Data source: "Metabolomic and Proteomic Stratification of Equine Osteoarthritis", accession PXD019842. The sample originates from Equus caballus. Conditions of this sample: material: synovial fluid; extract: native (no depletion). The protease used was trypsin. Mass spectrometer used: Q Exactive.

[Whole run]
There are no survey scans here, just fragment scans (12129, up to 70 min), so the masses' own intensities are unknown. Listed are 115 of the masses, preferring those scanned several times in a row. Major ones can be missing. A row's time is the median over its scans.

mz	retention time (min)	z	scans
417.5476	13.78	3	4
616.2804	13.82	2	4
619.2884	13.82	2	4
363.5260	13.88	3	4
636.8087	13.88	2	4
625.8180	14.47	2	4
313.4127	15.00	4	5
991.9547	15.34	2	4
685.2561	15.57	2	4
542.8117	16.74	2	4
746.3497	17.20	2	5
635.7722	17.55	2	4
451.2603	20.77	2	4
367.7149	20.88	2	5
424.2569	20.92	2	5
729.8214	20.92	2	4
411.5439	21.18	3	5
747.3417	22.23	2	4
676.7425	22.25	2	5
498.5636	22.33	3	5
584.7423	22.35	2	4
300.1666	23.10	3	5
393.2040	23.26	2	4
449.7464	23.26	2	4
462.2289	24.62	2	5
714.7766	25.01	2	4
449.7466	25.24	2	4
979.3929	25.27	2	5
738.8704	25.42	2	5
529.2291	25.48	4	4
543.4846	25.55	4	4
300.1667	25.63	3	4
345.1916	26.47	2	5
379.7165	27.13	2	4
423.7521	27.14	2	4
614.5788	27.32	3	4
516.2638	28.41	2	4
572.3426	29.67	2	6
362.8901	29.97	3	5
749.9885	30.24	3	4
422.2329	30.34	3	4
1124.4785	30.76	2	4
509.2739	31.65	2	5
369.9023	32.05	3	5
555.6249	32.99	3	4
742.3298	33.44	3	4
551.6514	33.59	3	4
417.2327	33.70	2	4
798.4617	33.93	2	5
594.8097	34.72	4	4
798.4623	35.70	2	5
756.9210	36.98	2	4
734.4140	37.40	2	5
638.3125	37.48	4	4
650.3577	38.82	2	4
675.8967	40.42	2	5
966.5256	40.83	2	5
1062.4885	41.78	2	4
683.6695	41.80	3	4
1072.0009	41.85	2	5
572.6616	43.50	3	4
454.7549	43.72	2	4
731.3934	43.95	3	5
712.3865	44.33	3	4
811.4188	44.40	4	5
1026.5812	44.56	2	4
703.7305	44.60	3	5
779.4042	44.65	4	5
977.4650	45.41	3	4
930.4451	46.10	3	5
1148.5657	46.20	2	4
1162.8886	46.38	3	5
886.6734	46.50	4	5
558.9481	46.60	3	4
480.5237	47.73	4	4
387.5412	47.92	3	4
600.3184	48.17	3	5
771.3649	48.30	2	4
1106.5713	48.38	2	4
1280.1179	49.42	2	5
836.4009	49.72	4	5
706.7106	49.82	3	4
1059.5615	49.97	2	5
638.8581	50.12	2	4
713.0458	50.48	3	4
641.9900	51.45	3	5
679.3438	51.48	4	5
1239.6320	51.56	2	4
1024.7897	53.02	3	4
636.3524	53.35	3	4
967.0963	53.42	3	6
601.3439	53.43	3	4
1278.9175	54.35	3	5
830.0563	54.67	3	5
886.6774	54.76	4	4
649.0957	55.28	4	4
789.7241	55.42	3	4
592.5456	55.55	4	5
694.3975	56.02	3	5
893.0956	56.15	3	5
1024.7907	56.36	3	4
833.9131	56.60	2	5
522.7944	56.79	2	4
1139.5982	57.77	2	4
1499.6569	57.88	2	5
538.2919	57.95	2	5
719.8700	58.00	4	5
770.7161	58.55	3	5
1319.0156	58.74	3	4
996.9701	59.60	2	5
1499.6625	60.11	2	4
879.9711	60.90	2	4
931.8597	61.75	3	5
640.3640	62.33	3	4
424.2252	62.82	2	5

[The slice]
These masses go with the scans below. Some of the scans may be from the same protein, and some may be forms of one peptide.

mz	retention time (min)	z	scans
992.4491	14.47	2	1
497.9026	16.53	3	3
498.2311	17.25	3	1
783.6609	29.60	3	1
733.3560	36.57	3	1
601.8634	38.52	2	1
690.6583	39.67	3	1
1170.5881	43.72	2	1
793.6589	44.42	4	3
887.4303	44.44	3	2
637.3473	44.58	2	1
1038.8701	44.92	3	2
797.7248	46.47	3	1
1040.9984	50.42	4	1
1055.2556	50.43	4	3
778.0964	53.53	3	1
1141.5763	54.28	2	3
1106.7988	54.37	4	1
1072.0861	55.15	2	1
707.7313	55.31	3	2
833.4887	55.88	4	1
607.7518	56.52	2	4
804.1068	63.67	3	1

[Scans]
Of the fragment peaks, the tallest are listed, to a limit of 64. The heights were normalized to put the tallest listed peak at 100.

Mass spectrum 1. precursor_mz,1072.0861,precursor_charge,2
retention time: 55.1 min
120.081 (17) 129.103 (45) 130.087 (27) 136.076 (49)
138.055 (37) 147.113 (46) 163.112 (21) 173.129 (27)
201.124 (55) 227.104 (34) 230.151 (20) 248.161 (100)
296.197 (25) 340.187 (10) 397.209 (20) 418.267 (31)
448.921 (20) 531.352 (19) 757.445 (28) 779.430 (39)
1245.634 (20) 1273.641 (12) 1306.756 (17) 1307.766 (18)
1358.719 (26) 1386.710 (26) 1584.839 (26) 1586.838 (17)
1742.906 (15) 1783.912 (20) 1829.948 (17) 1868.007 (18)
Candidates, best first:
#1 LSISGTYDLTSILPELGITK with a sodium ion in place of a proton (+21.982 Da); the site is not settled (0.90)
From: a variant or close relative of Serpin family A member 1 (SERPINA1, F7CYP1)
Ions assigned: y1-18 at 129.103; y1-17 at 130.087; Imm-Y at 136.076; y1 at 147.113; a2 at 173.129; b2 at 201.124; internal PE at 227.104; y2-18 at 230.151; y2 at 248.161; b3-18 at 296.197; internal LPE at 340.187; internal PELG at 397.209; y4 at 418.267; y5 at 531.352; y7 at 757.445; a12 at 1245.634; b12 at 1273.641; a13 at 1358.719; b13 at 1386.710; y14 at 1584.839; y16 at 1742.906; y17 at 1829.948

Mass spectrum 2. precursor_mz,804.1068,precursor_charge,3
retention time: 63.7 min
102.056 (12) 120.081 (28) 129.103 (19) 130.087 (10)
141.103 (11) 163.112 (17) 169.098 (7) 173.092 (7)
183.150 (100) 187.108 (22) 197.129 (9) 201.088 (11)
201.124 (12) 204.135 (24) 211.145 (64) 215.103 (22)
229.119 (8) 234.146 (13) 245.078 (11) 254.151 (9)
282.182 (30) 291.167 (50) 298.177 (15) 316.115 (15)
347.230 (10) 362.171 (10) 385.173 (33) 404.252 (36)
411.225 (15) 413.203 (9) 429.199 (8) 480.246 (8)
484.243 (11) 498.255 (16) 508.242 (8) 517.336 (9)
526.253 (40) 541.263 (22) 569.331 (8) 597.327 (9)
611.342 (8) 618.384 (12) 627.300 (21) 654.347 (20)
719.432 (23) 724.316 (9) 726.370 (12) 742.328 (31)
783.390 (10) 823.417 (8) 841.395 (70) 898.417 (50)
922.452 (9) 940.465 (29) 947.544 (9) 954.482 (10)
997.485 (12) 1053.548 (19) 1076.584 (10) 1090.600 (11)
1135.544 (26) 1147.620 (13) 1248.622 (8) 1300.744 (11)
Candidates, best first: unidentified

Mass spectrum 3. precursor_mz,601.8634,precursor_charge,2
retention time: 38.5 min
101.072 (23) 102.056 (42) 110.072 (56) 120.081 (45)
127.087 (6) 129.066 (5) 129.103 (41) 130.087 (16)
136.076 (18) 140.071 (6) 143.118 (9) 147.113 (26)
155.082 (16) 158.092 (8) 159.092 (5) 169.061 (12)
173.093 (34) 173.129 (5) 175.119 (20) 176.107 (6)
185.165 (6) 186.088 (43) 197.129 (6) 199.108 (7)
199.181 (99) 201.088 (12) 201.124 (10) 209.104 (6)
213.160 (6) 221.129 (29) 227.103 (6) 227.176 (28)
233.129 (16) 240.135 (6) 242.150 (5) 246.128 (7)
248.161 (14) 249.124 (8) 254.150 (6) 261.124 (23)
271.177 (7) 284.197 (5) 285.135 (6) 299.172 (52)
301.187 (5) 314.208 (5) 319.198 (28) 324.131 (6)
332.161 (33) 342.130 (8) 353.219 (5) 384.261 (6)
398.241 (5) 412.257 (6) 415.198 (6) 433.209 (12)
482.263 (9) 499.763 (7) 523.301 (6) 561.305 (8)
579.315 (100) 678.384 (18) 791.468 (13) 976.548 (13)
Candidates, best first:
#1 LLGQLVPYATK (0.99)
From: Chitinase-3-like protein 1 (CHI3L1, A0A3Q2LG11)
Ions assigned: Imm-Q at 101.072; y1-18 at 129.103; y1-17 at 130.087; Imm-Y at 136.076; y1 at 147.113; a2 at 199.181; b2 at 227.176; y2 at 248.161; b3 at 284.197; internal LGQ at 299.172; y3-18 at 301.187; y3 at 319.198; internal PYA at 332.161; a4 at 384.261; internal GQLV at 398.241; b4 at 412.257; internal PYAT at 433.209; y4 at 482.263; y5-18 at 561.305; y5 at 579.315; y6 at 678.384; y7 at 791.468; y9 at 976.548

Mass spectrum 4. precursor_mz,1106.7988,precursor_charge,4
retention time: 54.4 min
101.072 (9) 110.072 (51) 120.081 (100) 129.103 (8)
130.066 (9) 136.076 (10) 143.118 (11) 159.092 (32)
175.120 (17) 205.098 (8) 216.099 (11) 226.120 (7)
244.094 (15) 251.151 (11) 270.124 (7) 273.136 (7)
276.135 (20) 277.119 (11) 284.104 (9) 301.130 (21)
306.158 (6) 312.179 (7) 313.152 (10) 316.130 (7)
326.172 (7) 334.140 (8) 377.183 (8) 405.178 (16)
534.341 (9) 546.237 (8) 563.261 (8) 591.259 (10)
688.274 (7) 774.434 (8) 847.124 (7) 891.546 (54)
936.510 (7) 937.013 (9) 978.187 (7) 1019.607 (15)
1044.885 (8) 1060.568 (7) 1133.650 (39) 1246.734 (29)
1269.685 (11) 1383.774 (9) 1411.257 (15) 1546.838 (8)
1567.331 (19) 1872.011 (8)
Candidates, best first:
#1 AGFEWNEDGATNPSQGPQPAHLTFPLDYHLNQPFIFVLR (0.90)
From: Serpin family F member 1 (SERPINF1, A0A9L0TIY3)
Ions assigned: a2 at 101.072; Imm-H at 110.072; Imm-F at 120.081; Imm-Y at 136.076; Imm-W at 159.092; y1 at 175.120; internal GF at 205.098; internal TN at 216.099; internal PQ at 226.120; internal NE at 244.094; internal HL at 251.151; internal WN-28 at 273.136; b3 at 276.135; internal FE at 277.119; internal WN at 301.130; internal PAH at 306.158; internal TNP at 313.152; internal EW at 316.130; internal PLD at 326.172; internal GFE at 334.140; a4 at 377.183; b4 at 405.178; y4 at 534.341; a5 at 563.261; b5 at 591.259; b6-17 at 688.274; y7 at 891.546; y15^2+ at 936.510; y15^2+ isotope at 937.013; y8 at 1019.607; y27^3+ at 1044.885; y17^2+ at 1060.568; y9 at 1133.650; y10 at 1246.734; y21^2+ at 1269.685; y11 at 1383.774; y12 at 1546.838; y15 at 1872.011

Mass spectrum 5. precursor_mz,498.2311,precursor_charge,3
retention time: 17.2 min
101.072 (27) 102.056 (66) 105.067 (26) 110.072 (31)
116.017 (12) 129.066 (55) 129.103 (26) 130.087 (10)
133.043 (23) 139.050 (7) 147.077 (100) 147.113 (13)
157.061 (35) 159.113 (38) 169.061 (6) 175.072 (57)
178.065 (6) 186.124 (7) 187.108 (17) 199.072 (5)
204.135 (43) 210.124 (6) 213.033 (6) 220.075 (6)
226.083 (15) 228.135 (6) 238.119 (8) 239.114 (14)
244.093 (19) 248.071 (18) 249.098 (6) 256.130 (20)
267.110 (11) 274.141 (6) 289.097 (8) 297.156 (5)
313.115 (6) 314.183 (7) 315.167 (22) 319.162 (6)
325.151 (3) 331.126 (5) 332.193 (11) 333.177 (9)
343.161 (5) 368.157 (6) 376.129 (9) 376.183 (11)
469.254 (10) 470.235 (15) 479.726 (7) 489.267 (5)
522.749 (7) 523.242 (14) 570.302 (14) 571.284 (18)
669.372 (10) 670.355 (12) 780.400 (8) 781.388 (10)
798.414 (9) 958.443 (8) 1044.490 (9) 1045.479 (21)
Candidates, best first:
#1 SSSSVSC(+57.02)Q(+0.98)VTHQGK (0.50)
#2 SSSSVSC(+57.02)QVTHQ(+0.98)GK (0.35)
Positional isomers that this scan does not fully resolve.
From: Immmunoglobulin lambda light chain variable region (IGL, A0A0A1E487)
Ions assigned (first sequence): Imm-Q at 101.072; Imm-H at 110.072; y1-18 at 129.103; y1-17 at 130.087; Imm-C(cam) at 133.043; a2 at 147.077; y1 at 147.113; b2-18 at 157.061; b2 at 175.072; y2-18 at 186.124; y2-17 at 187.108; y2 at 204.135; internal SC(+57.02)-28 at 220.075; internal TH at 239.114; b3-18 at 244.093; internal SC(+57.02) at 248.071; internal SSV-18 at 256.130; internal SSV at 274.141; y3-18 at 314.183; y3-17 at 315.167; b4-18 at 331.126; y3 at 332.193; y4 at 469.254; y8^2+ at 479.726; y9^2+ at 523.242; y5 at 570.302; y6 at 669.372; y7-18 at 780.400; y7-17 at 781.388; y7 at 798.414; y8 at 958.443; y9 at 1045.479

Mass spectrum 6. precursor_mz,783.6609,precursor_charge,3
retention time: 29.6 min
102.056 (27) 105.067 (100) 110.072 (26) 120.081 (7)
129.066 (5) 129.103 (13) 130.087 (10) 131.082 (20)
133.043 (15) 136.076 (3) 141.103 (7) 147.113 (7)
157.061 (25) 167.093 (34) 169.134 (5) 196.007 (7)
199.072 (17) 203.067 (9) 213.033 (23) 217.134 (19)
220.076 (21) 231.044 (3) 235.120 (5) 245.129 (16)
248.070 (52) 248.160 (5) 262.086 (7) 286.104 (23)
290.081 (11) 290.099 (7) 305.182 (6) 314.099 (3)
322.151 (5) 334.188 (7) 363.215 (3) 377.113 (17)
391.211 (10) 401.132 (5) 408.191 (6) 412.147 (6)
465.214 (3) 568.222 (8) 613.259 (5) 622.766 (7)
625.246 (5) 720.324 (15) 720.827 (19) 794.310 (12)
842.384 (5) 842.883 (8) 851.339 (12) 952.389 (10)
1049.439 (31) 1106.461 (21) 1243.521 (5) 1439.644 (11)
Candidates, best first:
#1 SC(+57.02)ESDSPFPVH(+57.02)PGTPEC(+57.02)C(+57.02)TK (0.45)
#2 SC(+57.02)ESDSPFPVHPGTPE(+57.02)C(+57.02)C(+57.02)TK (0.25)
Positional isomers that this scan does not fully resolve.
From: Vitamin D-binding protein (GC, F6T0P6), if the peptide is right
Ions assigned (first sequence): Imm-E at 102.056; Imm-H at 110.072; Imm-F at 120.081; y1-18 at 129.103; y1-17 at 130.087; Imm-C(cam) at 133.043; y1 at 147.113; a2 at 220.076; b2 at 248.070; y2 at 248.160; internal SDS at 290.099; b3 at 377.113; internal PVH(+57.02) at 391.211; y3 at 408.191; y4 at 568.222; y10-18^2+ at 613.259; y12^2+ at 720.324; y12^2+ isotope at 720.827; y6 at 794.310; y14^2+ at 842.384; y14^2+ isotope at 842.883; y8 at 952.389; y9 at 1049.439; y10 at 1243.521; y12 at 1439.644

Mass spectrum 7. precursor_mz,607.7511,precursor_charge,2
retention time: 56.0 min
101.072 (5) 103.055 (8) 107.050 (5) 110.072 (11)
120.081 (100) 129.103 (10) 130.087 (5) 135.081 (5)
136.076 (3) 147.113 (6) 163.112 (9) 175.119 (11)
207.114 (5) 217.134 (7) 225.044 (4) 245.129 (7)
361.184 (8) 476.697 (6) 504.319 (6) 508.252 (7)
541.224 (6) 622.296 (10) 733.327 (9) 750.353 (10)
Candidates, best first: unidentified

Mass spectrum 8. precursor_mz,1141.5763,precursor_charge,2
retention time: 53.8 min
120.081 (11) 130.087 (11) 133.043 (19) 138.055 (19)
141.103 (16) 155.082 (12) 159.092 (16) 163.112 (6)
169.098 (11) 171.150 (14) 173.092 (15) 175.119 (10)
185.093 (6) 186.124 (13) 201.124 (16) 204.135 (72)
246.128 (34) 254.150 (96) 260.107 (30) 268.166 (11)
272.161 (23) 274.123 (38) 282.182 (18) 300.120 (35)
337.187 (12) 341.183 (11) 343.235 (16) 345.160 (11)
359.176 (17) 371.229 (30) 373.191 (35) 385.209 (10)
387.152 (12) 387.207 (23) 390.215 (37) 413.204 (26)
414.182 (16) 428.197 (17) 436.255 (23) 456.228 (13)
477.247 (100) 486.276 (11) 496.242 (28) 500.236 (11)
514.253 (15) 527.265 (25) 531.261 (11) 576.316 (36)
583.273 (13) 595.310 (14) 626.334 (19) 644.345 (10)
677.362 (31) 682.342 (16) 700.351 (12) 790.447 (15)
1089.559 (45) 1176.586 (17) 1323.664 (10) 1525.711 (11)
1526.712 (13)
Candidates, best first: unidentified

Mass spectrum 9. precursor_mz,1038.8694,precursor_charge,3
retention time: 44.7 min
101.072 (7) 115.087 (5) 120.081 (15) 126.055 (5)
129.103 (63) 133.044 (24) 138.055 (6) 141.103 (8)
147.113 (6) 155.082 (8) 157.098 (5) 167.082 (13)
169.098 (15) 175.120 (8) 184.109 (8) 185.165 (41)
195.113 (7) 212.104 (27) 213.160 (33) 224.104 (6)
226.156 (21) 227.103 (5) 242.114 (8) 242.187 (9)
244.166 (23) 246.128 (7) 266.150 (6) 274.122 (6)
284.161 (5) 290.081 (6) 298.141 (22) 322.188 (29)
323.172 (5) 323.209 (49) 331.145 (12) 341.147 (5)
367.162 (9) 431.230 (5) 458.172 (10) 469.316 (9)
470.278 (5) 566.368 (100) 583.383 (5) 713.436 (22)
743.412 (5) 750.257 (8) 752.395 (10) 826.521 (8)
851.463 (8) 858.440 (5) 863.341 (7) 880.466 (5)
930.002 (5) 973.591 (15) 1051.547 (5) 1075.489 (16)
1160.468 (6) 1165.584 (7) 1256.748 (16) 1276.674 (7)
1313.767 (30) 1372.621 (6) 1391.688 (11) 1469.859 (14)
Candidates, best first:
#1 IVIKEC(+57.02)N(+0.98)GC(+57.02)PAEC(+57.02)LGVGPSVFIFPPKPK (0.99)
From: Immunoglobulin heavy constant mu (IGHM, A0A5F5PLA4)
Ions assigned: Imm-F at 120.081; y1-18 at 129.103; Imm-C(cam) at 133.044; internal PA-28 at 141.103; y1 at 147.113; internal GP at 155.082; internal GV at 157.098; internal PA at 169.098; a2 at 185.165; internal PP at 195.113; b2 at 213.160; internal GPS-18 at 224.104; y2-18 at 226.156; internal GPS at 242.114; internal IK at 242.187; y2 at 244.166; internal C(+57.02)L-28 at 246.128; internal PSV-18 at 266.150; internal C(+57.02)L at 274.122; internal PSV at 284.161; internal EC(+57.02) at 290.081; internal PAE at 298.141; internal PPK at 323.209; internal C(+57.02)LG at 331.145; internal PSVF at 431.230; internal C(+57.02)PAE at 458.172; y4 at 469.316; internal FPPK at 470.278; y5 at 566.368; b5 at 583.383; y6 at 713.436; b6 at 743.412; y7 at 826.521; b7 at 858.440; y8 at 973.591; b9 at 1075.489; y11 at 1256.748; y12 at 1313.767; b12 at 1372.621; y14 at 1469.859

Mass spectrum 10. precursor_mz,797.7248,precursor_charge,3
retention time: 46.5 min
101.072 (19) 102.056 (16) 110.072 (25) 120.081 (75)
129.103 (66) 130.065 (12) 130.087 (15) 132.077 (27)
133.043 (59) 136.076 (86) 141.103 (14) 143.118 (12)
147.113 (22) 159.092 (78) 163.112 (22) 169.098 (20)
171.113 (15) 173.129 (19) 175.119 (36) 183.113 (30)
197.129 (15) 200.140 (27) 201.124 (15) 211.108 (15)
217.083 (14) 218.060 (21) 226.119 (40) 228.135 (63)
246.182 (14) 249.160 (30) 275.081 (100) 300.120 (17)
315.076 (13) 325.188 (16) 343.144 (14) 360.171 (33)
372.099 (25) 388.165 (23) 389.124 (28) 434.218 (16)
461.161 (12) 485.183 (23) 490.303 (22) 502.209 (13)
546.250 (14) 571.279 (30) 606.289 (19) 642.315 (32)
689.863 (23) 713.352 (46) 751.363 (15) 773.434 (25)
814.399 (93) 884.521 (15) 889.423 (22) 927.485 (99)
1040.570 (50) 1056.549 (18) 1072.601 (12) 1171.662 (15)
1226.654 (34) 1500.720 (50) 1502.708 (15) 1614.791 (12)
Candidates, best first:
#1 INC(+57.02)GGIYIGGC(+57.02)WILTAAHC(+57.02)VR (0.99)
From: Complement factor I (CFI, A0A9L0RE17)
Ions assigned: Imm-H at 110.072; Imm-C(cam) at 133.043; Imm-Y at 136.076; internal GI-28 at 143.118; Imm-W at 159.092; internal GI at 171.113; y1 at 175.119; a2 at 200.140; b2-17 at 211.108; internal C(+57.02)G at 218.060; b2 at 228.135; internal NC(+57.02) at 275.081; a3 at 360.171; b3 at 388.165; internal NC(+57.02)GG at 389.124; y3 at 434.218; internal GGC(+57.02)W at 461.161; b5-17 at 485.183; b5 at 502.209; y4 at 571.279; y5 at 642.315; y6 at 713.352; y7 at 814.399; y8 at 927.485; y9 at 1040.570; y10 at 1226.654; y13 at 1500.720

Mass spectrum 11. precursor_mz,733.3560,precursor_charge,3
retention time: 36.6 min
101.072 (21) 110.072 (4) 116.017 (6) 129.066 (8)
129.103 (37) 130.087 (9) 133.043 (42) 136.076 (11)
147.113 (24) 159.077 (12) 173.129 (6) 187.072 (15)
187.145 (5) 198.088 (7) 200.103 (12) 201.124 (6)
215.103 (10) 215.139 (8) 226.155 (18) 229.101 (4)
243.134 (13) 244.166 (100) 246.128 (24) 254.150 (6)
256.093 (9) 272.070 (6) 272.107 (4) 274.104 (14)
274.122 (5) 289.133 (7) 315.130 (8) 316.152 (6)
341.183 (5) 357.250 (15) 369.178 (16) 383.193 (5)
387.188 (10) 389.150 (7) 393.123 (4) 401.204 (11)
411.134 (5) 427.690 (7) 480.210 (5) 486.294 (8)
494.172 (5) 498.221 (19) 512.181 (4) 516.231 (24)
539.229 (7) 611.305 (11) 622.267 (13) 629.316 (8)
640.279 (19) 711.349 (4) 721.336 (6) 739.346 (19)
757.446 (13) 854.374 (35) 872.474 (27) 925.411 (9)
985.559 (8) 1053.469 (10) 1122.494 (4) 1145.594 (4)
Candidates, best first:
#1 KC(+57.02)SYTVDAQC(+57.02)IDGTIEIPK (0.99)
From: Beta-2-glycoprotein 1 (APOH, F6Z041)
Ions assigned: Imm-Q at 101.072; y1-18 at 129.103; y1-17 at 130.087; Imm-C(cam) at 133.043; Imm-Y at 136.076; y1 at 147.113; internal GT at 159.077; internal TV-28 at 173.129; internal DA at 187.072; internal TI-28 at 187.145; internal AQ at 200.103; internal TV at 201.124; internal VD at 215.103; internal TI at 215.139; y2-18 at 226.155; internal IE at 243.134; y2 at 244.166; internal C(+57.02)I-28 at 246.128; internal DGT-18 at 256.093; b2-17 at 272.107; internal DGT at 274.104; internal C(+57.02)I at 274.122; b2 at 289.133; internal DAQ at 315.130; internal TVD at 316.152; y3 at 357.250; internal TVDA at 387.188; internal C(+57.02)ID at 389.150; internal C(+57.02)SY-18 at 393.123; internal GTIE at 401.204; internal C(+57.02)SY at 411.134; b7^2+ at 427.690; y4 at 486.294; internal C(+57.02)SYT at 512.181; b4 at 539.229; b5-18 at 622.267; b5 at 640.279; a6 at 711.349; b6-18 at 721.336; b6 at 739.346; y7 at 757.446; b7 at 854.374; y8 at 872.474; b8 at 925.411; y9 at 985.559; b9 at 1053.469; y10 at 1145.594

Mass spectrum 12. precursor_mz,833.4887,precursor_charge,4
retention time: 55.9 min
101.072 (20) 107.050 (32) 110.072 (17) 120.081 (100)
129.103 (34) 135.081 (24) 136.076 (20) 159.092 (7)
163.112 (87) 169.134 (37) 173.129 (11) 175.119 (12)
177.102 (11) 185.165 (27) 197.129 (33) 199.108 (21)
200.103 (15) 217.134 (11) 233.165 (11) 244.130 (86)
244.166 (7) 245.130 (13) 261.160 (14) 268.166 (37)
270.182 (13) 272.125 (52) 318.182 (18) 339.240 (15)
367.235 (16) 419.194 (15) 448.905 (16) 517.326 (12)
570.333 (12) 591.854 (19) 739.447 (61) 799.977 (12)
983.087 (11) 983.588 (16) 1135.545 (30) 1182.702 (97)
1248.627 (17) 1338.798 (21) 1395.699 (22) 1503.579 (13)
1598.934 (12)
Candidates, best first:
#1 VLGKHVSLEGFAQPVAVFLGVPFAKPPLGSLR (0.90)
From: Carboxylic ester hydrolase (LOC106782960, A0A9L0RRU9)
Ions assigned: Imm-Q at 101.072; Imm-H at 110.072; Imm-F at 120.081; y1 at 175.119; a2 at 185.165; internal PVA at 268.166; b3 at 270.182; internal AVF at 318.182; internal PVAV at 367.235; b5-18 at 517.326; y11^2+ at 591.854; y7 at 739.447; y15^2+ at 799.977; y19^2+ at 983.087; y19^2+ isotope at 983.588; y11 at 1182.702; y13 at 1338.798; y15 at 1598.934

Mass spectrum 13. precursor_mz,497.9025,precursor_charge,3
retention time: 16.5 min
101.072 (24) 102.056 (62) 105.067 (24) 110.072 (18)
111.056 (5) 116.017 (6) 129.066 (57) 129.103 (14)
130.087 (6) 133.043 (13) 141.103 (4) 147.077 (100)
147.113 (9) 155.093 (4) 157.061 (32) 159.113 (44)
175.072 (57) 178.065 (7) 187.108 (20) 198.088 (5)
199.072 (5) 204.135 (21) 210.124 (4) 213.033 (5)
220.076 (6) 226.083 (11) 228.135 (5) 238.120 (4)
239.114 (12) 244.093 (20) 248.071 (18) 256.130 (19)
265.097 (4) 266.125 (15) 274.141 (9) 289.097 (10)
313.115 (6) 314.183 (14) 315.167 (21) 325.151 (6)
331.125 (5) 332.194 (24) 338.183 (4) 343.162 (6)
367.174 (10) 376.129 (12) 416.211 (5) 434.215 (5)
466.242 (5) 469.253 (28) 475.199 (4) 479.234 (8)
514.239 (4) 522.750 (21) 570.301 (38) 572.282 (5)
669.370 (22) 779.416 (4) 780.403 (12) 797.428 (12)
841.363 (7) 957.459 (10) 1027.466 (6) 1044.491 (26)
Candidates, best first:
#1 SSSSVSC(+57.02)QVTHQGK (0.99)
From: Immmunoglobulin lambda light chain variable region (IGL, A0A0A1E487)
Ions assigned: Imm-Q at 101.072; Imm-H at 110.072; y1-18 at 129.103; y1-17 at 130.087; Imm-C(cam) at 133.043; a2 at 147.077; y1 at 147.113; b2-18 at 157.061; b2 at 175.072; y2-17 at 187.108; y2 at 204.135; internal SC(+57.02)-28 at 220.076; internal QV at 228.135; internal TH at 239.114; b3-18 at 244.093; internal SC(+57.02) at 248.071; internal SSV-18 at 256.130; internal HQ at 266.125; internal SSV at 274.141; internal C(+57.02)Q at 289.097; y3-18 at 314.183; y3-17 at 315.167; b4-18 at 331.125; y3 at 332.194; internal VTH at 338.183; internal THQ at 367.174; internal SC(+57.02)Q at 376.129; internal QVTH at 466.242; y4 at 469.253; internal VSC(+57.02)Q at 475.199; y8^2+ at 479.234; y9-17^2+ at 514.239; y9^2+ at 522.750; y5 at 570.301; y10^2+ at 572.282; y6 at 669.370; y7-18 at 779.416; y7-17 at 780.403; y7 at 797.428; y8 at 957.459; y9-17 at 1027.466; y9 at 1044.491

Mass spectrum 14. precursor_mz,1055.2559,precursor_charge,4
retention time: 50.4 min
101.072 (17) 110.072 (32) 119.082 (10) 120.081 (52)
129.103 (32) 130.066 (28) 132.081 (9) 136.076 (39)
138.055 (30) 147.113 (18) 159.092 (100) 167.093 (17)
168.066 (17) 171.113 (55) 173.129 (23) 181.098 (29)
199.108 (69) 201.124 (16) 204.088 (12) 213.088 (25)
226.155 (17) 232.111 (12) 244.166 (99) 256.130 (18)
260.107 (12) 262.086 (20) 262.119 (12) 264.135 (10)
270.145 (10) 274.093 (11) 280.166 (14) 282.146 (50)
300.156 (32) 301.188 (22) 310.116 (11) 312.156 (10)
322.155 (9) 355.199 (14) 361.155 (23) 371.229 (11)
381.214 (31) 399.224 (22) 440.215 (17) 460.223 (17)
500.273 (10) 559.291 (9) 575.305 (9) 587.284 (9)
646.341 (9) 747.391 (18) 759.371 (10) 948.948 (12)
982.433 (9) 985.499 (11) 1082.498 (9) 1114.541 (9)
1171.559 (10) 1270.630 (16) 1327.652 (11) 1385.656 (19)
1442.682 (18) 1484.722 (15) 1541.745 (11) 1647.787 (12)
Candidates, best first: no peptide assigned

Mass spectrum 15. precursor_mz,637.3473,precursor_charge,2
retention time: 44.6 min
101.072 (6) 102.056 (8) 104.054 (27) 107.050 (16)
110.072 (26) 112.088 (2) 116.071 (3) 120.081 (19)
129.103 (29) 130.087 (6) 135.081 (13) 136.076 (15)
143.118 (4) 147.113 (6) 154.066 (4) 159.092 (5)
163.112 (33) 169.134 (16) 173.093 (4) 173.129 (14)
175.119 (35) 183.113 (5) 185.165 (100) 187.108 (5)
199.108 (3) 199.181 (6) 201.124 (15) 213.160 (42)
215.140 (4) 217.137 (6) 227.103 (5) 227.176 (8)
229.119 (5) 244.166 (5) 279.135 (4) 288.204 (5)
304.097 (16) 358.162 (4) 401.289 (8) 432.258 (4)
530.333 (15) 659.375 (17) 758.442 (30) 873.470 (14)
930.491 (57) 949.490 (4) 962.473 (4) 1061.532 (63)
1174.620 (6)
Candidates, best first:
#1 VLMGDVEELIR (0.99)
From: Carboxypeptidase B2 (CPB2, A0A5F5PLV2)
Ions assigned: Imm-E at 102.056; Imm-M at 104.054; Imm-R-17 at 112.088; y1 at 175.119; a2 at 185.165; internal LI-28 at 199.181; internal VE-28 at 201.124; b2 at 213.160; internal LI at 227.176; internal VE at 229.119; y2 at 288.204; internal MGD at 304.097; internal VEE at 358.162; y3 at 401.289; y4 at 530.333; y5 at 659.375; y6 at 758.442; y7 at 873.470; y8 at 930.491; y9 at 1061.532; y10 at 1174.620

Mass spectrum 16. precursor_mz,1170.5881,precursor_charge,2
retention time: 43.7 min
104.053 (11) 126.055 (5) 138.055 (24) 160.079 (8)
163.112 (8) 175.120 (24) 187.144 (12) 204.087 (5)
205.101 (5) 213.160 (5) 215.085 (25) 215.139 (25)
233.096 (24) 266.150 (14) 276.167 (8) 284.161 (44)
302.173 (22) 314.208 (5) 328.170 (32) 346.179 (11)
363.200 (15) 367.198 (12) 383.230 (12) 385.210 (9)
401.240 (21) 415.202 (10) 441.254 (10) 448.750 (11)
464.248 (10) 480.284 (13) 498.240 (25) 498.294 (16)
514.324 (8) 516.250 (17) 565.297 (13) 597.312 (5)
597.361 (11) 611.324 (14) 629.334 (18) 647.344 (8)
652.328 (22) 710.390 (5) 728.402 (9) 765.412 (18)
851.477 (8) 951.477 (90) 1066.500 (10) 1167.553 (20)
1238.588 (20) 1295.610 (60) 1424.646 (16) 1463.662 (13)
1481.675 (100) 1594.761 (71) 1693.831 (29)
Candidates, best first:
#1 MTISTLVLGEGATDGEISTTSTR (0.99)
From: Protein AMBP (AMBP, A0A5F5PEG5)
Ions assigned: Imm-M at 104.053; y1 at 175.120; internal TI-28 at 187.144; a2 at 205.101; internal LV at 213.160; b2-18 at 215.085; internal TI at 215.139; b2 at 233.096; y2 at 276.167; internal TIS-18 at 284.161; internal TIS at 302.173; internal TLV at 314.208; b3-18 at 328.170; b3 at 346.179; y3 at 363.200; internal STLV at 401.240; b4-18 at 415.202; y4 at 464.248; b5-18 at 516.250; y5 at 565.297; b6-18 at 629.334; b6 at 647.344; y6 at 652.328; b7-18 at 728.402; y7 at 765.412; y9 at 951.477; y10 at 1066.500; y11 at 1167.553; y12 at 1238.588; y13 at 1295.610; y14 at 1424.646; y15-18 at 1463.662; y15 at 1481.675; y16 at 1594.761; y17 at 1693.831

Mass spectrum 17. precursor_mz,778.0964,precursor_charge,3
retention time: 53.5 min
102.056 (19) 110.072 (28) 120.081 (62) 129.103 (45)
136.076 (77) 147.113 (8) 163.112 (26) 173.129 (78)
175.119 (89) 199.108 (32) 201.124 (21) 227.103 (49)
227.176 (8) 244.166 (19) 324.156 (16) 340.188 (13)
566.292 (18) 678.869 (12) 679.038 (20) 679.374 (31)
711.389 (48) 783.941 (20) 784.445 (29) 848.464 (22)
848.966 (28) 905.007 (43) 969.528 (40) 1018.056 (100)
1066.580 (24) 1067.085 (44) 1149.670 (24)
Candidates, best first:
#1 SLPPELEFNRPFILIIYDR (0.99)
From: a variant or close relative of Serpin family A member 1 (SERPINA1, F7CYP1)
Ions assigned: Imm-E at 102.056; Imm-F at 120.081; Imm-Y at 136.076; a2 at 173.129; y1 at 175.119; internal PE-28 at 199.108; b2 at 201.124; internal PE at 227.103; internal IL at 227.176; internal PPE at 324.156; y5^2+ at 340.188; y4 at 566.292; y16^3+ at 679.038; y5 at 679.374; y17^3+ at 711.389; y12^2+ at 783.941; y12^2+ isotope at 784.445; y13^2+ at 848.464; y13^2+ isotope at 848.966; y14^2+ at 905.007; y15^2+ at 969.528; y16^2+ at 1018.056; y17^2+ at 1066.580; y17^2+ isotope at 1067.085; y9 at 1149.670

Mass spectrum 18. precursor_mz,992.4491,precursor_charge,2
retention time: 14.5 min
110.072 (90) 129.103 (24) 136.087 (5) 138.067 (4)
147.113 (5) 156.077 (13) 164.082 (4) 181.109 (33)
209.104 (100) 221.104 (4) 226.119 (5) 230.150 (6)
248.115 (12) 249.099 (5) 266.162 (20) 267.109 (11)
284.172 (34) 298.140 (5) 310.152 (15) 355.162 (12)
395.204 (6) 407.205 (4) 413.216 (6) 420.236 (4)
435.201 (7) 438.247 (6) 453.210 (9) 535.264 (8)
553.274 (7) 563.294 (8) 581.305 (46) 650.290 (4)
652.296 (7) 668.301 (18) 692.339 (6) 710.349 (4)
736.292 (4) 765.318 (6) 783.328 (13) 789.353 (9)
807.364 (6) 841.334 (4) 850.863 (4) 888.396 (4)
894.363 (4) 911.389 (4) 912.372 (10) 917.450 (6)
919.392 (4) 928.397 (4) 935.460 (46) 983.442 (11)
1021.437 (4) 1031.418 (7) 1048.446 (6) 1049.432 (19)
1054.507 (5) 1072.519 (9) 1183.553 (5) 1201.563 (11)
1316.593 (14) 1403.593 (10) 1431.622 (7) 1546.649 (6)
Candidates, best first:
#1 HATKDDN(+0.98)EHPQEPAEHK (0.99)
From: Serpin family A member 1 (SERPINA1, F7CYP1)
Ions assigned: Imm-H at 110.072; y1-18 at 129.103; y1 at 147.113; a2 at 181.109; b2 at 209.104; internal PQ at 226.119; internal TK at 230.150; internal EH-18 at 249.099; y2-18 at 266.162; internal EH at 267.109; y2 at 284.172; internal EPA at 298.140; b3 at 310.152; internal PQE at 355.162; y3-18 at 395.204; y3 at 413.216; b4-18 at 420.236; internal PAEH at 435.201; b4 at 438.247; b5-18 at 535.264; b5 at 553.274; y5-18 at 563.294; y5 at 581.305; b6-18 at 650.290; internal PQEPAE at 652.296; b6 at 668.301; y6-18 at 692.339; y6 at 710.349; b7-18 at 765.318; b7 at 783.328; b15^2+ at 850.863; y15^2+ at 888.396; b8-18 at 894.363; b8 at 912.372; y8-18 at 917.450; b16^2+ at 919.392; y8 at 935.460; precursor-18^2+ at 983.442; a9 at 1021.437; b9-18 at 1031.418; b9 at 1049.432; y9-18 at 1054.507; y9 at 1072.519; y10-18 at 1183.553; y10 at 1201.563; y11 at 1316.593; b12 at 1403.593; y12 at 1431.622; y13 at 1546.649

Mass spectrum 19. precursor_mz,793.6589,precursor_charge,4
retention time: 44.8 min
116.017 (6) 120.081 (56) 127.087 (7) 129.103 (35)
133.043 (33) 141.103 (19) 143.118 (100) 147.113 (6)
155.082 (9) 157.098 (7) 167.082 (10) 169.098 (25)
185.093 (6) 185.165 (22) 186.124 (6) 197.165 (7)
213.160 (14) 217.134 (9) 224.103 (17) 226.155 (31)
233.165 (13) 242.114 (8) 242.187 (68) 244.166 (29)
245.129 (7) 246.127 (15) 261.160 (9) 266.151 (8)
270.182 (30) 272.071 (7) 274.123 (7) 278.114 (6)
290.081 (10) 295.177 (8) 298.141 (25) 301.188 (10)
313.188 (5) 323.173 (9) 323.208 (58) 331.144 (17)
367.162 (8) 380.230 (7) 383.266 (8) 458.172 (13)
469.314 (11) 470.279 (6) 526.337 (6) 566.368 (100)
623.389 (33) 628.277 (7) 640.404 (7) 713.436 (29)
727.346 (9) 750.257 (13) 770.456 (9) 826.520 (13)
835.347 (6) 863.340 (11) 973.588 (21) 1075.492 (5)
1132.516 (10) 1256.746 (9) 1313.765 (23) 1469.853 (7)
Candidates, best first:
#1 IVIK(+58.01)EC(+57.02)NGC(+57.02)PAEC(+57.02)LGVGPSVFIFPPKPK (0.35)
From: Immunoglobulin heavy constant mu (IGHM, A0A5F5PLA4), if the peptide is right
Ions assigned: Imm-F at 120.081; y1-18 at 129.103; Imm-C(cam) at 133.043; y1 at 147.113; a2 at 185.165; b2 at 213.160; internal GPS-18 at 224.103; y2-18 at 226.155; internal GPS at 242.114; y2 at 244.166; internal LGV at 270.182; internal PAE at 298.141; internal PPK at 323.208; internal C(+57.02)LG at 331.144; internal C(+57.02)PAE at 458.172; y4 at 469.314; internal FPPK at 470.279; y5 at 566.368; internal PAEC(+57.02)LG at 628.277; y6 at 713.436; y7 at 826.520; y8 at 973.588; b9 at 1132.516; y11 at 1256.746; y12 at 1313.765; y14 at 1469.853

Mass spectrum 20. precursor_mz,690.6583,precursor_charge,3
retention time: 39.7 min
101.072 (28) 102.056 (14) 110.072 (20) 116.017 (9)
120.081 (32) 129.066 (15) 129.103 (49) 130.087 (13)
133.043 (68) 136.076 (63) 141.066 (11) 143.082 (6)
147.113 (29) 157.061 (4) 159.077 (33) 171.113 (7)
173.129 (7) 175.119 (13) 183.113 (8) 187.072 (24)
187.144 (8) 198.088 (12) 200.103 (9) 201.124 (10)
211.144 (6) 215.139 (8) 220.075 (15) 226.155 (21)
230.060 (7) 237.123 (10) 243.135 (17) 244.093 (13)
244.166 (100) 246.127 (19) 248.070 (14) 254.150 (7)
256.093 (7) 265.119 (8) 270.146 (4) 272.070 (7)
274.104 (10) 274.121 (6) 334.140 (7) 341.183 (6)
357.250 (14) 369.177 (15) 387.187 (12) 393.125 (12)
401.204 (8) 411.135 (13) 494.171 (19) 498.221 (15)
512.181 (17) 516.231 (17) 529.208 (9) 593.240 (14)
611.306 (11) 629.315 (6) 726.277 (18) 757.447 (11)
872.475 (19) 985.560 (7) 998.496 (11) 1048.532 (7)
Relative to scan 11, the neutral mass is about 128.09 Da lighter. The peaks in common include scan 11's y1, y2, y3, y7, y8 and y9. Shifted by that mass: that scan's b4 to 411.135 (b3 here), b5 to 512.181 (b4 here), b7 to 726.277 (b6 here).
Candidates, best first:
#1 C(+57.02)SYTVDAQC(+57.02)IDGTIEIPK (0.99)
From: Beta-2-glycoprotein 1 (APOH, F6Z041)
Ions assigned: Imm-Q at 101.072; Imm-E at 102.056; y1-18 at 129.103; y1-17 at 130.087; a1 at 133.043; Imm-Y at 136.076; internal GT-18 at 141.066; y1 at 147.113; internal GT at 159.077; internal TV-28 at 173.129; internal TV-18 at 183.113; internal DA at 187.072; internal TI-28 at 187.144; internal AQ at 200.103; internal TV at 201.124; internal IP at 211.144; internal TI at 215.139; a2 at 220.075; y2-18 at 226.155; b2-18 at 230.060; internal YT-28 at 237.123; internal IE at 243.135; y2 at 244.166; internal C(+57.02)I-28 at 246.127; b2 at 248.070; internal DGT-18 at 256.093; internal YT at 265.119; internal DGT at 274.104; internal C(+57.02)I at 274.121; y3 at 357.250; internal TVDA at 387.187; b3-18 at 393.125; internal GTIE at 401.204; b3 at 411.135; b4-18 at 494.171; b4 at 512.181; b5-18 at 593.240; b6 at 726.277; y7 at 757.447; y8 at 872.475; y9 at 985.560

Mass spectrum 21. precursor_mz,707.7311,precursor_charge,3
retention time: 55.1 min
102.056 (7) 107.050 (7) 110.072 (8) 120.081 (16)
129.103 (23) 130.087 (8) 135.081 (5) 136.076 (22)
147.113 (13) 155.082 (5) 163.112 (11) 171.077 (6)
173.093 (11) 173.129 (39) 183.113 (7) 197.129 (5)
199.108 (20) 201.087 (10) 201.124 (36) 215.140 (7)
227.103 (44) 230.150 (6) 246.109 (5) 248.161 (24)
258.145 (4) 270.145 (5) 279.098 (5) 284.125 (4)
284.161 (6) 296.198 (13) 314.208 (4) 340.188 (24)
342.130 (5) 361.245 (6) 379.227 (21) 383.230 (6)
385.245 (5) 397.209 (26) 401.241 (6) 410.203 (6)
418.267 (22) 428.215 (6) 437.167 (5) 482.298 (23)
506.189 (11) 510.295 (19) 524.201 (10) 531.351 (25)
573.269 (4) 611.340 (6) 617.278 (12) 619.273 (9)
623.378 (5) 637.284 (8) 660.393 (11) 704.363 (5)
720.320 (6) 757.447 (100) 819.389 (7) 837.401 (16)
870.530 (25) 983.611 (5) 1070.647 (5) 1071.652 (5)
Relative to scan 1, the neutral mass is about 21.99 Da lighter. Shared peaks include that scan's b2, y1, y2, y4, y5 and y7.
Candidates, best first:
#1 LSISGTYDLTSILPELGITK (0.99)
From: a variant or close relative of Serpin family A member 1 (SERPINA1, F7CYP1)
Ions assigned: Imm-E at 102.056; y1-18 at 129.103; y1-17 at 130.087; Imm-Y at 136.076; y1 at 147.113; a2 at 173.129; b2-18 at 183.113; internal LT-18 at 197.129; internal PE-28 at 199.108; b2 at 201.124; internal LT at 215.140; internal PE at 227.103; y2-18 at 230.150; internal SGT at 246.109; y2 at 248.161; internal ISG at 258.145; internal YD at 279.098; b3-18 at 296.198; b3 at 314.208; internal LPE at 340.188; y3 at 361.245; y7^2+ at 379.227; b4-18 at 383.230; internal LGIT at 385.245; internal PELG at 397.209; b4 at 401.241; y4 at 418.267; internal GTYD at 437.167; internal PELGI at 510.295; y5 at 531.351; internal PELGIT at 611.340; y6 at 660.393; b7-18 at 704.363; y7 at 757.447; b8-18 at 819.389; b8 at 837.401; y8 at 870.530; y9 at 983.611; y10 at 1070.647; y10 isotope at 1071.652

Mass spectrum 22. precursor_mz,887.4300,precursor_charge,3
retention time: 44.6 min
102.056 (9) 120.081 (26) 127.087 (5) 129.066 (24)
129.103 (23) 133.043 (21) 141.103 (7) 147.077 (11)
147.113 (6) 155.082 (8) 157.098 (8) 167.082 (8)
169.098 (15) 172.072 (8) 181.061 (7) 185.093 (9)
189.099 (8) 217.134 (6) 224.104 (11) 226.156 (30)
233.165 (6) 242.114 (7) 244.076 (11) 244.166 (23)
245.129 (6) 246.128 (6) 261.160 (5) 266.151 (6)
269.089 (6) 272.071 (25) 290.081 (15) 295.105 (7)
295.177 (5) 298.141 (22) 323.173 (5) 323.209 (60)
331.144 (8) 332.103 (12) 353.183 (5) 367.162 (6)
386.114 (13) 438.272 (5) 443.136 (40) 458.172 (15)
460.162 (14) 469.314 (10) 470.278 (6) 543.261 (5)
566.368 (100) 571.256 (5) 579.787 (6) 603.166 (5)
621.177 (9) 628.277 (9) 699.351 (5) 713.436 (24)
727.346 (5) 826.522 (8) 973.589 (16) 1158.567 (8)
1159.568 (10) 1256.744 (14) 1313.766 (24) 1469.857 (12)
Against scan 9, the neutral mass is about 454.32 Da lighter. The peaks in common include that scan's y4, y5, y6, y7, y8, y11, y12 and y14. Shifted by that mass: that scan's b9 to 621.177 (b5 here).
Candidates, best first:
#1 EC(+57.02)NGC(+57.02)PAEC(+57.02)LGVGPSVFIFPPKPK (0.99)
From: Immunoglobulin heavy constant mu (IGHM, A0A5F5PLA4)
Ions assigned: a1 at 102.056; Imm-F at 120.081; internal GP-28 at 127.087; y1-18 at 129.103; Imm-C(cam) at 133.043; internal PA-28 at 141.103; y1 at 147.113; internal GP at 155.082; internal GV at 157.098; internal PS-18 at 167.082; internal PA at 169.098; internal NG at 172.072; internal PS at 185.093; internal FP-28 at 217.134; internal GPS-18 at 224.104; y2-18 at 226.156; internal FI-28 at 233.165; internal GPS at 242.114; y2 at 244.166; internal FP at 245.129; internal FI at 261.160; b2-18 at 272.071; b2 at 290.081; internal PAE at 298.141; internal PPK at 323.209; internal C(+57.02)LG at 331.144; internal C(+57.02)NG at 332.103; b3-18 at 386.114; b4-18 at 443.136; internal C(+57.02)PAE at 458.172; y4 at 469.314; internal FPPK at 470.278; y5 at 566.368; internal PAEC(+57.02)L at 571.256; b5-18 at 603.166; b5 at 621.177; internal PAEC(+57.02)LG at 628.277; y6 at 713.436; y7 at 826.522; y8 at 973.589; y11 at 1256.744; y12 at 1313.766; y14 at 1469.857

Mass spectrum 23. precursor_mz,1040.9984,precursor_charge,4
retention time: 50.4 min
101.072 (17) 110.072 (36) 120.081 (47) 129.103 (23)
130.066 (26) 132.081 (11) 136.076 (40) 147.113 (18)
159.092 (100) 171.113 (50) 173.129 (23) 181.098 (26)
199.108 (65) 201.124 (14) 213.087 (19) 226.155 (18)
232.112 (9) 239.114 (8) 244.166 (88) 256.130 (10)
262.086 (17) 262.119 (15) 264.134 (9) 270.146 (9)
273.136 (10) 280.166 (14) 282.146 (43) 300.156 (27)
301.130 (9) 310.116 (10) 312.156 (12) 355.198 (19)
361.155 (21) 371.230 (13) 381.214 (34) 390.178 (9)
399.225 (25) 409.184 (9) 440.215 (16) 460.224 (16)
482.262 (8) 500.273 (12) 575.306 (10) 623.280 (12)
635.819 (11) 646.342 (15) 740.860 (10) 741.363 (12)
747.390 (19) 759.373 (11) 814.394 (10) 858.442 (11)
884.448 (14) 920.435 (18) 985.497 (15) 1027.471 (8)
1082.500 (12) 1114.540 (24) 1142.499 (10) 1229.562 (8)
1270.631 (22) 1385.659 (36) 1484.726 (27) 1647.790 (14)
Candidates, best first:
#1 TPTVTC(+57.02)VVVDVGHDFPDVQFNWYVDGVETHTATTEPK (0.99)
From: Immunoglobulin heavy constant mu (IGHM, A0A5F5PLA4)
Ions assigned: Imm-Q at 101.072; Imm-H at 110.072; Imm-F at 120.081; y1-18 at 129.103; Imm-Y at 136.076; y1 at 147.113; Imm-W at 159.092; a2 at 171.113; internal TV-28 at 173.129; b2-18 at 181.098; b2 at 199.108; internal TV at 201.124; internal PD at 213.087; y2-18 at 226.155; internal TH at 239.114; y2 at 244.166; internal TC(+57.02) at 262.086; internal FN at 262.119; internal NW-28 at 273.136; b3-18 at 282.146; b3 at 300.156; internal NW at 301.130; internal GHD at 310.116; internal PDV at 312.156; y3-18 at 355.198; internal VTC(+57.02) at 361.155; a4 at 371.230; b4-18 at 381.214; internal QFN at 390.178; b4 at 399.225; internal DVGH at 409.184; internal PDVQ at 440.215; internal VTC(+57.02)V at 460.224; b5-18 at 482.262; b5 at 500.273; y5 at 575.306; y12^2+ at 635.819; y6 at 646.342; b14^2+ at 740.860; b7-18 at 741.363; y7 at 747.390; b7 at 759.373; b15^2+ at 814.394; b8 at 858.442; y8 at 884.448; b17^2+ at 920.435; y9 at 985.497; y10 at 1114.540; y12 at 1270.631; y13 at 1385.659; y14 at 1484.726; y15 at 1647.790

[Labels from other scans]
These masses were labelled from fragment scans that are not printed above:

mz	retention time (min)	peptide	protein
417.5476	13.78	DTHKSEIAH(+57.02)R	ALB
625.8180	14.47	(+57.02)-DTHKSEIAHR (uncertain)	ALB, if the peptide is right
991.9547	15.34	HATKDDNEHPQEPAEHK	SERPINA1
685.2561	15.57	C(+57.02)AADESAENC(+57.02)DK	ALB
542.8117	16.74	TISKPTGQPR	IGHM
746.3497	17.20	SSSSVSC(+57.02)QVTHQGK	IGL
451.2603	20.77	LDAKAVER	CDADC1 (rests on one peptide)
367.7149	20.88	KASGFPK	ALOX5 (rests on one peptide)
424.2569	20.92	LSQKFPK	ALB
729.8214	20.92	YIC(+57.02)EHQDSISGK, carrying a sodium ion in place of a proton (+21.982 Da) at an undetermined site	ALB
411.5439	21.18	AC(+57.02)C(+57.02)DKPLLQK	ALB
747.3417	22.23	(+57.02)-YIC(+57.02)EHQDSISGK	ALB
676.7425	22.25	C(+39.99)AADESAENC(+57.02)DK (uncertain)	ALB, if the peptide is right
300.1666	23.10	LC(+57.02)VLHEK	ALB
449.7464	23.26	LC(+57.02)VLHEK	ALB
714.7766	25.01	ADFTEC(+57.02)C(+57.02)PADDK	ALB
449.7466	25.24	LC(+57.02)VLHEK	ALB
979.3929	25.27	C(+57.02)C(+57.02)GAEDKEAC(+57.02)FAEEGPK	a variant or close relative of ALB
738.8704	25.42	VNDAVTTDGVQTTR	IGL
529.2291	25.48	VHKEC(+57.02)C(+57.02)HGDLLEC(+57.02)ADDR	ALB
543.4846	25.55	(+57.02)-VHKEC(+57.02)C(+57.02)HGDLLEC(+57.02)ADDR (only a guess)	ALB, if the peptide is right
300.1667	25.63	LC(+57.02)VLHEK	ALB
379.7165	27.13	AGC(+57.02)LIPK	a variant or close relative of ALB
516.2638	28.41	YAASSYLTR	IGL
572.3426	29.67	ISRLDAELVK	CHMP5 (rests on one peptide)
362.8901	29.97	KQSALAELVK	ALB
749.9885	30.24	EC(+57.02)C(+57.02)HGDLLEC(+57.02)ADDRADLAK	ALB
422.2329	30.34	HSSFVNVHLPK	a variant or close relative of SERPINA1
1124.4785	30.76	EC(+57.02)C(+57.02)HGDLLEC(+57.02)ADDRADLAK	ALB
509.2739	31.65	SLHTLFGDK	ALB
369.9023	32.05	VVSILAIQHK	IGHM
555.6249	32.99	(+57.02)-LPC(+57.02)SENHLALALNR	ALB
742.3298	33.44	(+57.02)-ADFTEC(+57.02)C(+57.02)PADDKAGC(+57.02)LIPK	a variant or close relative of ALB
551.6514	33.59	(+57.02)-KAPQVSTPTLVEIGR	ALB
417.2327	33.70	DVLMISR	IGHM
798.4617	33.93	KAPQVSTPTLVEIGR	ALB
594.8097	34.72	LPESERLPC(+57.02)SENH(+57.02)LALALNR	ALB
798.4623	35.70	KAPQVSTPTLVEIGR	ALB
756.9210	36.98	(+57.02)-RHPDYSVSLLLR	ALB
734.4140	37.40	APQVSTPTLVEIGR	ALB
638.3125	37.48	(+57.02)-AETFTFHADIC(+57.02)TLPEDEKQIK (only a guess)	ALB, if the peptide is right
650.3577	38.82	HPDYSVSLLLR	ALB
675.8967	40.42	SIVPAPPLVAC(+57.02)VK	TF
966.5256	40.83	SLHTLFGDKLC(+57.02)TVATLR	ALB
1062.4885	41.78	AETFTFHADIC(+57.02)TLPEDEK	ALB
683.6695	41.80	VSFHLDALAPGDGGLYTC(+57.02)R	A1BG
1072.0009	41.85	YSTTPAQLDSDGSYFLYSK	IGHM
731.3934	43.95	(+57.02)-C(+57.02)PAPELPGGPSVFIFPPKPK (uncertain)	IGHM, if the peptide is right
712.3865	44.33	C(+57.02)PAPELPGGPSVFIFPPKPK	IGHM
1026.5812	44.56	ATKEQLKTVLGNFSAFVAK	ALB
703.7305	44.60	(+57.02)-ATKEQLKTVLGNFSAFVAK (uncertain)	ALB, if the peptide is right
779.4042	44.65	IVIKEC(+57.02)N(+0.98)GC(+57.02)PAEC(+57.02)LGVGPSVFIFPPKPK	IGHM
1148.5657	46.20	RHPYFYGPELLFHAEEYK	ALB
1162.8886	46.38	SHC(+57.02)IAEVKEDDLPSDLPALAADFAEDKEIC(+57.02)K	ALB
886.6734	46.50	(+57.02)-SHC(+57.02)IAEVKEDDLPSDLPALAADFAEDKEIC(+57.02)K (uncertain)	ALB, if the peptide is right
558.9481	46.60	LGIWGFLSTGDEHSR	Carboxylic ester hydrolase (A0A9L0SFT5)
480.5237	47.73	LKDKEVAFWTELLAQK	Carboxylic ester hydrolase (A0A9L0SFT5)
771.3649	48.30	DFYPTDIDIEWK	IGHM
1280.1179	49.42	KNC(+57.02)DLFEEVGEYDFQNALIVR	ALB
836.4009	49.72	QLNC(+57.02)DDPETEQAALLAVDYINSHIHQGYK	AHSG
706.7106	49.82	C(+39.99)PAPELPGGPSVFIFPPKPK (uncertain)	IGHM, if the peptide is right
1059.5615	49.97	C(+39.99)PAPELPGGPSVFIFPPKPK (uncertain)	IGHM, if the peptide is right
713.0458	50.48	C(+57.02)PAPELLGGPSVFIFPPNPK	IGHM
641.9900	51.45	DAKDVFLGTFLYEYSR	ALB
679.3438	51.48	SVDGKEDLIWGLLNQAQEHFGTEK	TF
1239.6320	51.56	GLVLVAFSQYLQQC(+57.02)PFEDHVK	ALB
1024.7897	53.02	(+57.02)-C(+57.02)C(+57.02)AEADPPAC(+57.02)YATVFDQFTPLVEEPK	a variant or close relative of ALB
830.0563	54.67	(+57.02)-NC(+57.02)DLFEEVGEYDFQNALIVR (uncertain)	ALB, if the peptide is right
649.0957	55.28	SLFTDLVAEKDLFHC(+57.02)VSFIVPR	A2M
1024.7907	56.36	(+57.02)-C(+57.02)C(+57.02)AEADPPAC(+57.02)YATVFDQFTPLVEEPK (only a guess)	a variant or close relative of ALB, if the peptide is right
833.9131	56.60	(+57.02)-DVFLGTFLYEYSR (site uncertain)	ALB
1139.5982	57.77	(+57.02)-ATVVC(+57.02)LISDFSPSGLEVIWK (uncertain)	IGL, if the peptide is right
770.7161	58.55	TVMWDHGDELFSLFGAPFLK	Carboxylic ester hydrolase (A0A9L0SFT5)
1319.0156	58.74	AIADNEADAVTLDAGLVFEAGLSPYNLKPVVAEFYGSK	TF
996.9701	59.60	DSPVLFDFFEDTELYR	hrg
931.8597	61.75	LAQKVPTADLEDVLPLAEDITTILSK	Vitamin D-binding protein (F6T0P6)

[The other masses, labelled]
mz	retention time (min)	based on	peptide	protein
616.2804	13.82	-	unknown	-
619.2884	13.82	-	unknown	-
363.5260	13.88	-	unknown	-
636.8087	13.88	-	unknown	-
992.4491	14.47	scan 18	HATKDDN(+0.98)EHPQEPAEHK	SERPINA1
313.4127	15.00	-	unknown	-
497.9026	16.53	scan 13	SSSSVSC(+57.02)QVTHQGK	IGL
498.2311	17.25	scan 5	SSSSVSC(+57.02)Q(+0.98)VTHQGK (site uncertain)	IGL
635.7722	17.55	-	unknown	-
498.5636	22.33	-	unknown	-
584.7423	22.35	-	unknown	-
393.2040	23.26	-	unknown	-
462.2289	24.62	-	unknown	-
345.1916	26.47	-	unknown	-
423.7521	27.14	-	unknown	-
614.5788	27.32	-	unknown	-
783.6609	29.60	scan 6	SC(+57.02)ESDSPFPVH(+57.02)PGTPEC(+57.02)C(+57.02)TK (only a guess)	Vitamin D-binding protein (F6T0P6), if the peptide is right
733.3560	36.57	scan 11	KC(+57.02)SYTVDAQC(+57.02)IDGTIEIPK	APOH
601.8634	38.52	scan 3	LLGQLVPYATK	CHI3L1
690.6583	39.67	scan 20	C(+57.02)SYTVDAQC(+57.02)IDGTIEIPK	APOH
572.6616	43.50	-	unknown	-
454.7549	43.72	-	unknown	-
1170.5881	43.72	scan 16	MTISTLVLGEGATDGEISTTSTR	AMBP
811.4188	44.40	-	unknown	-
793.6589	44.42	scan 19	IVIK(+58.01)EC(+57.02)NGC(+57.02)PAEC(+57.02)LGVGPSVFIFPPKPK (only a guess)	IGHM, if the peptide is right
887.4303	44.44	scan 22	EC(+57.02)NGC(+57.02)PAEC(+57.02)LGVGPSVFIFPPKPK	IGHM
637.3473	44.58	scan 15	VLMGDVEELIR	CPB2
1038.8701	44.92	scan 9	IVIKEC(+57.02)N(+0.98)GC(+57.02)PAEC(+57.02)LGVGPSVFIFPPKPK	IGHM
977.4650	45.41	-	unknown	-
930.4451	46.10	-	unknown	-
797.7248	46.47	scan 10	INC(+57.02)GGIYIGGC(+57.02)WILTAAHC(+57.02)VR	CFI
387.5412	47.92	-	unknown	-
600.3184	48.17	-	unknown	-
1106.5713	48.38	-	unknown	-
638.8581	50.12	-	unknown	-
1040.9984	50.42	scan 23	TPTVTC(+57.02)VVVDVGHDFPDVQFNWYVDGVETHTATTEPK	IGHM
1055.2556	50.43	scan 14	unknown	-
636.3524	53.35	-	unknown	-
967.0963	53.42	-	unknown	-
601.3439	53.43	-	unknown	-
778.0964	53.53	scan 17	SLPPELEFNRPFILIIYDR	a variant or close relative of SERPINA1
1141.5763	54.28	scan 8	unknown	-
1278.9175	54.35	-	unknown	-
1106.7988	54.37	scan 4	AGFEWNEDGATNPSQGPQPAHLTFPLDYHLNQPFIFVLR	SERPINF1
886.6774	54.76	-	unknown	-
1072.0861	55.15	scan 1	LSISGTYDLTSILPELGITK and a sodium ion in place of a proton (+21.982 Da), position not fixed by the fragments	a variant or close relative of SERPINA1
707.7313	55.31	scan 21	LSISGTYDLTSILPELGITK	a variant or close relative of SERPINA1
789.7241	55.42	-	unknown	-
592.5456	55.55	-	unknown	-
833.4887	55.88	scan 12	VLGKHVSLEGFAQPVAVFLGVPFAKPPLGSLR	Carboxylic ester hydrolase (A0A9L0RRU9)
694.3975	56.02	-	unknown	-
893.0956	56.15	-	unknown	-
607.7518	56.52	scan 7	unknown	-
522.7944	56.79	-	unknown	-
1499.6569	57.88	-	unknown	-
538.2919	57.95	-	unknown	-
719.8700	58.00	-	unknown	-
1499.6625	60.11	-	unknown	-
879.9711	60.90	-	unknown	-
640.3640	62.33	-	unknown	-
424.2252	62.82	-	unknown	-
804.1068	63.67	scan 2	unknown	-

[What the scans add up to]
- Scans 1, 17, 18 and 21: 3 peptides of Serpin family A member 1 (SERPINA1, F7CYP1) or of its close relatives.
- Scans 9, 22 and 23: 3 peptides of Immunoglobulin heavy constant mu (IGHM, A0A5F5PLA4). These scans cover residues 228-255 and 263-299 of its 525 residues. Scan 19 may belong here too.
- Scans 11 and 20: 2 peptides of Beta-2-glycoprotein 1 (APOH, F6Z041). These scans cover residues 306-324 of its 345 residues.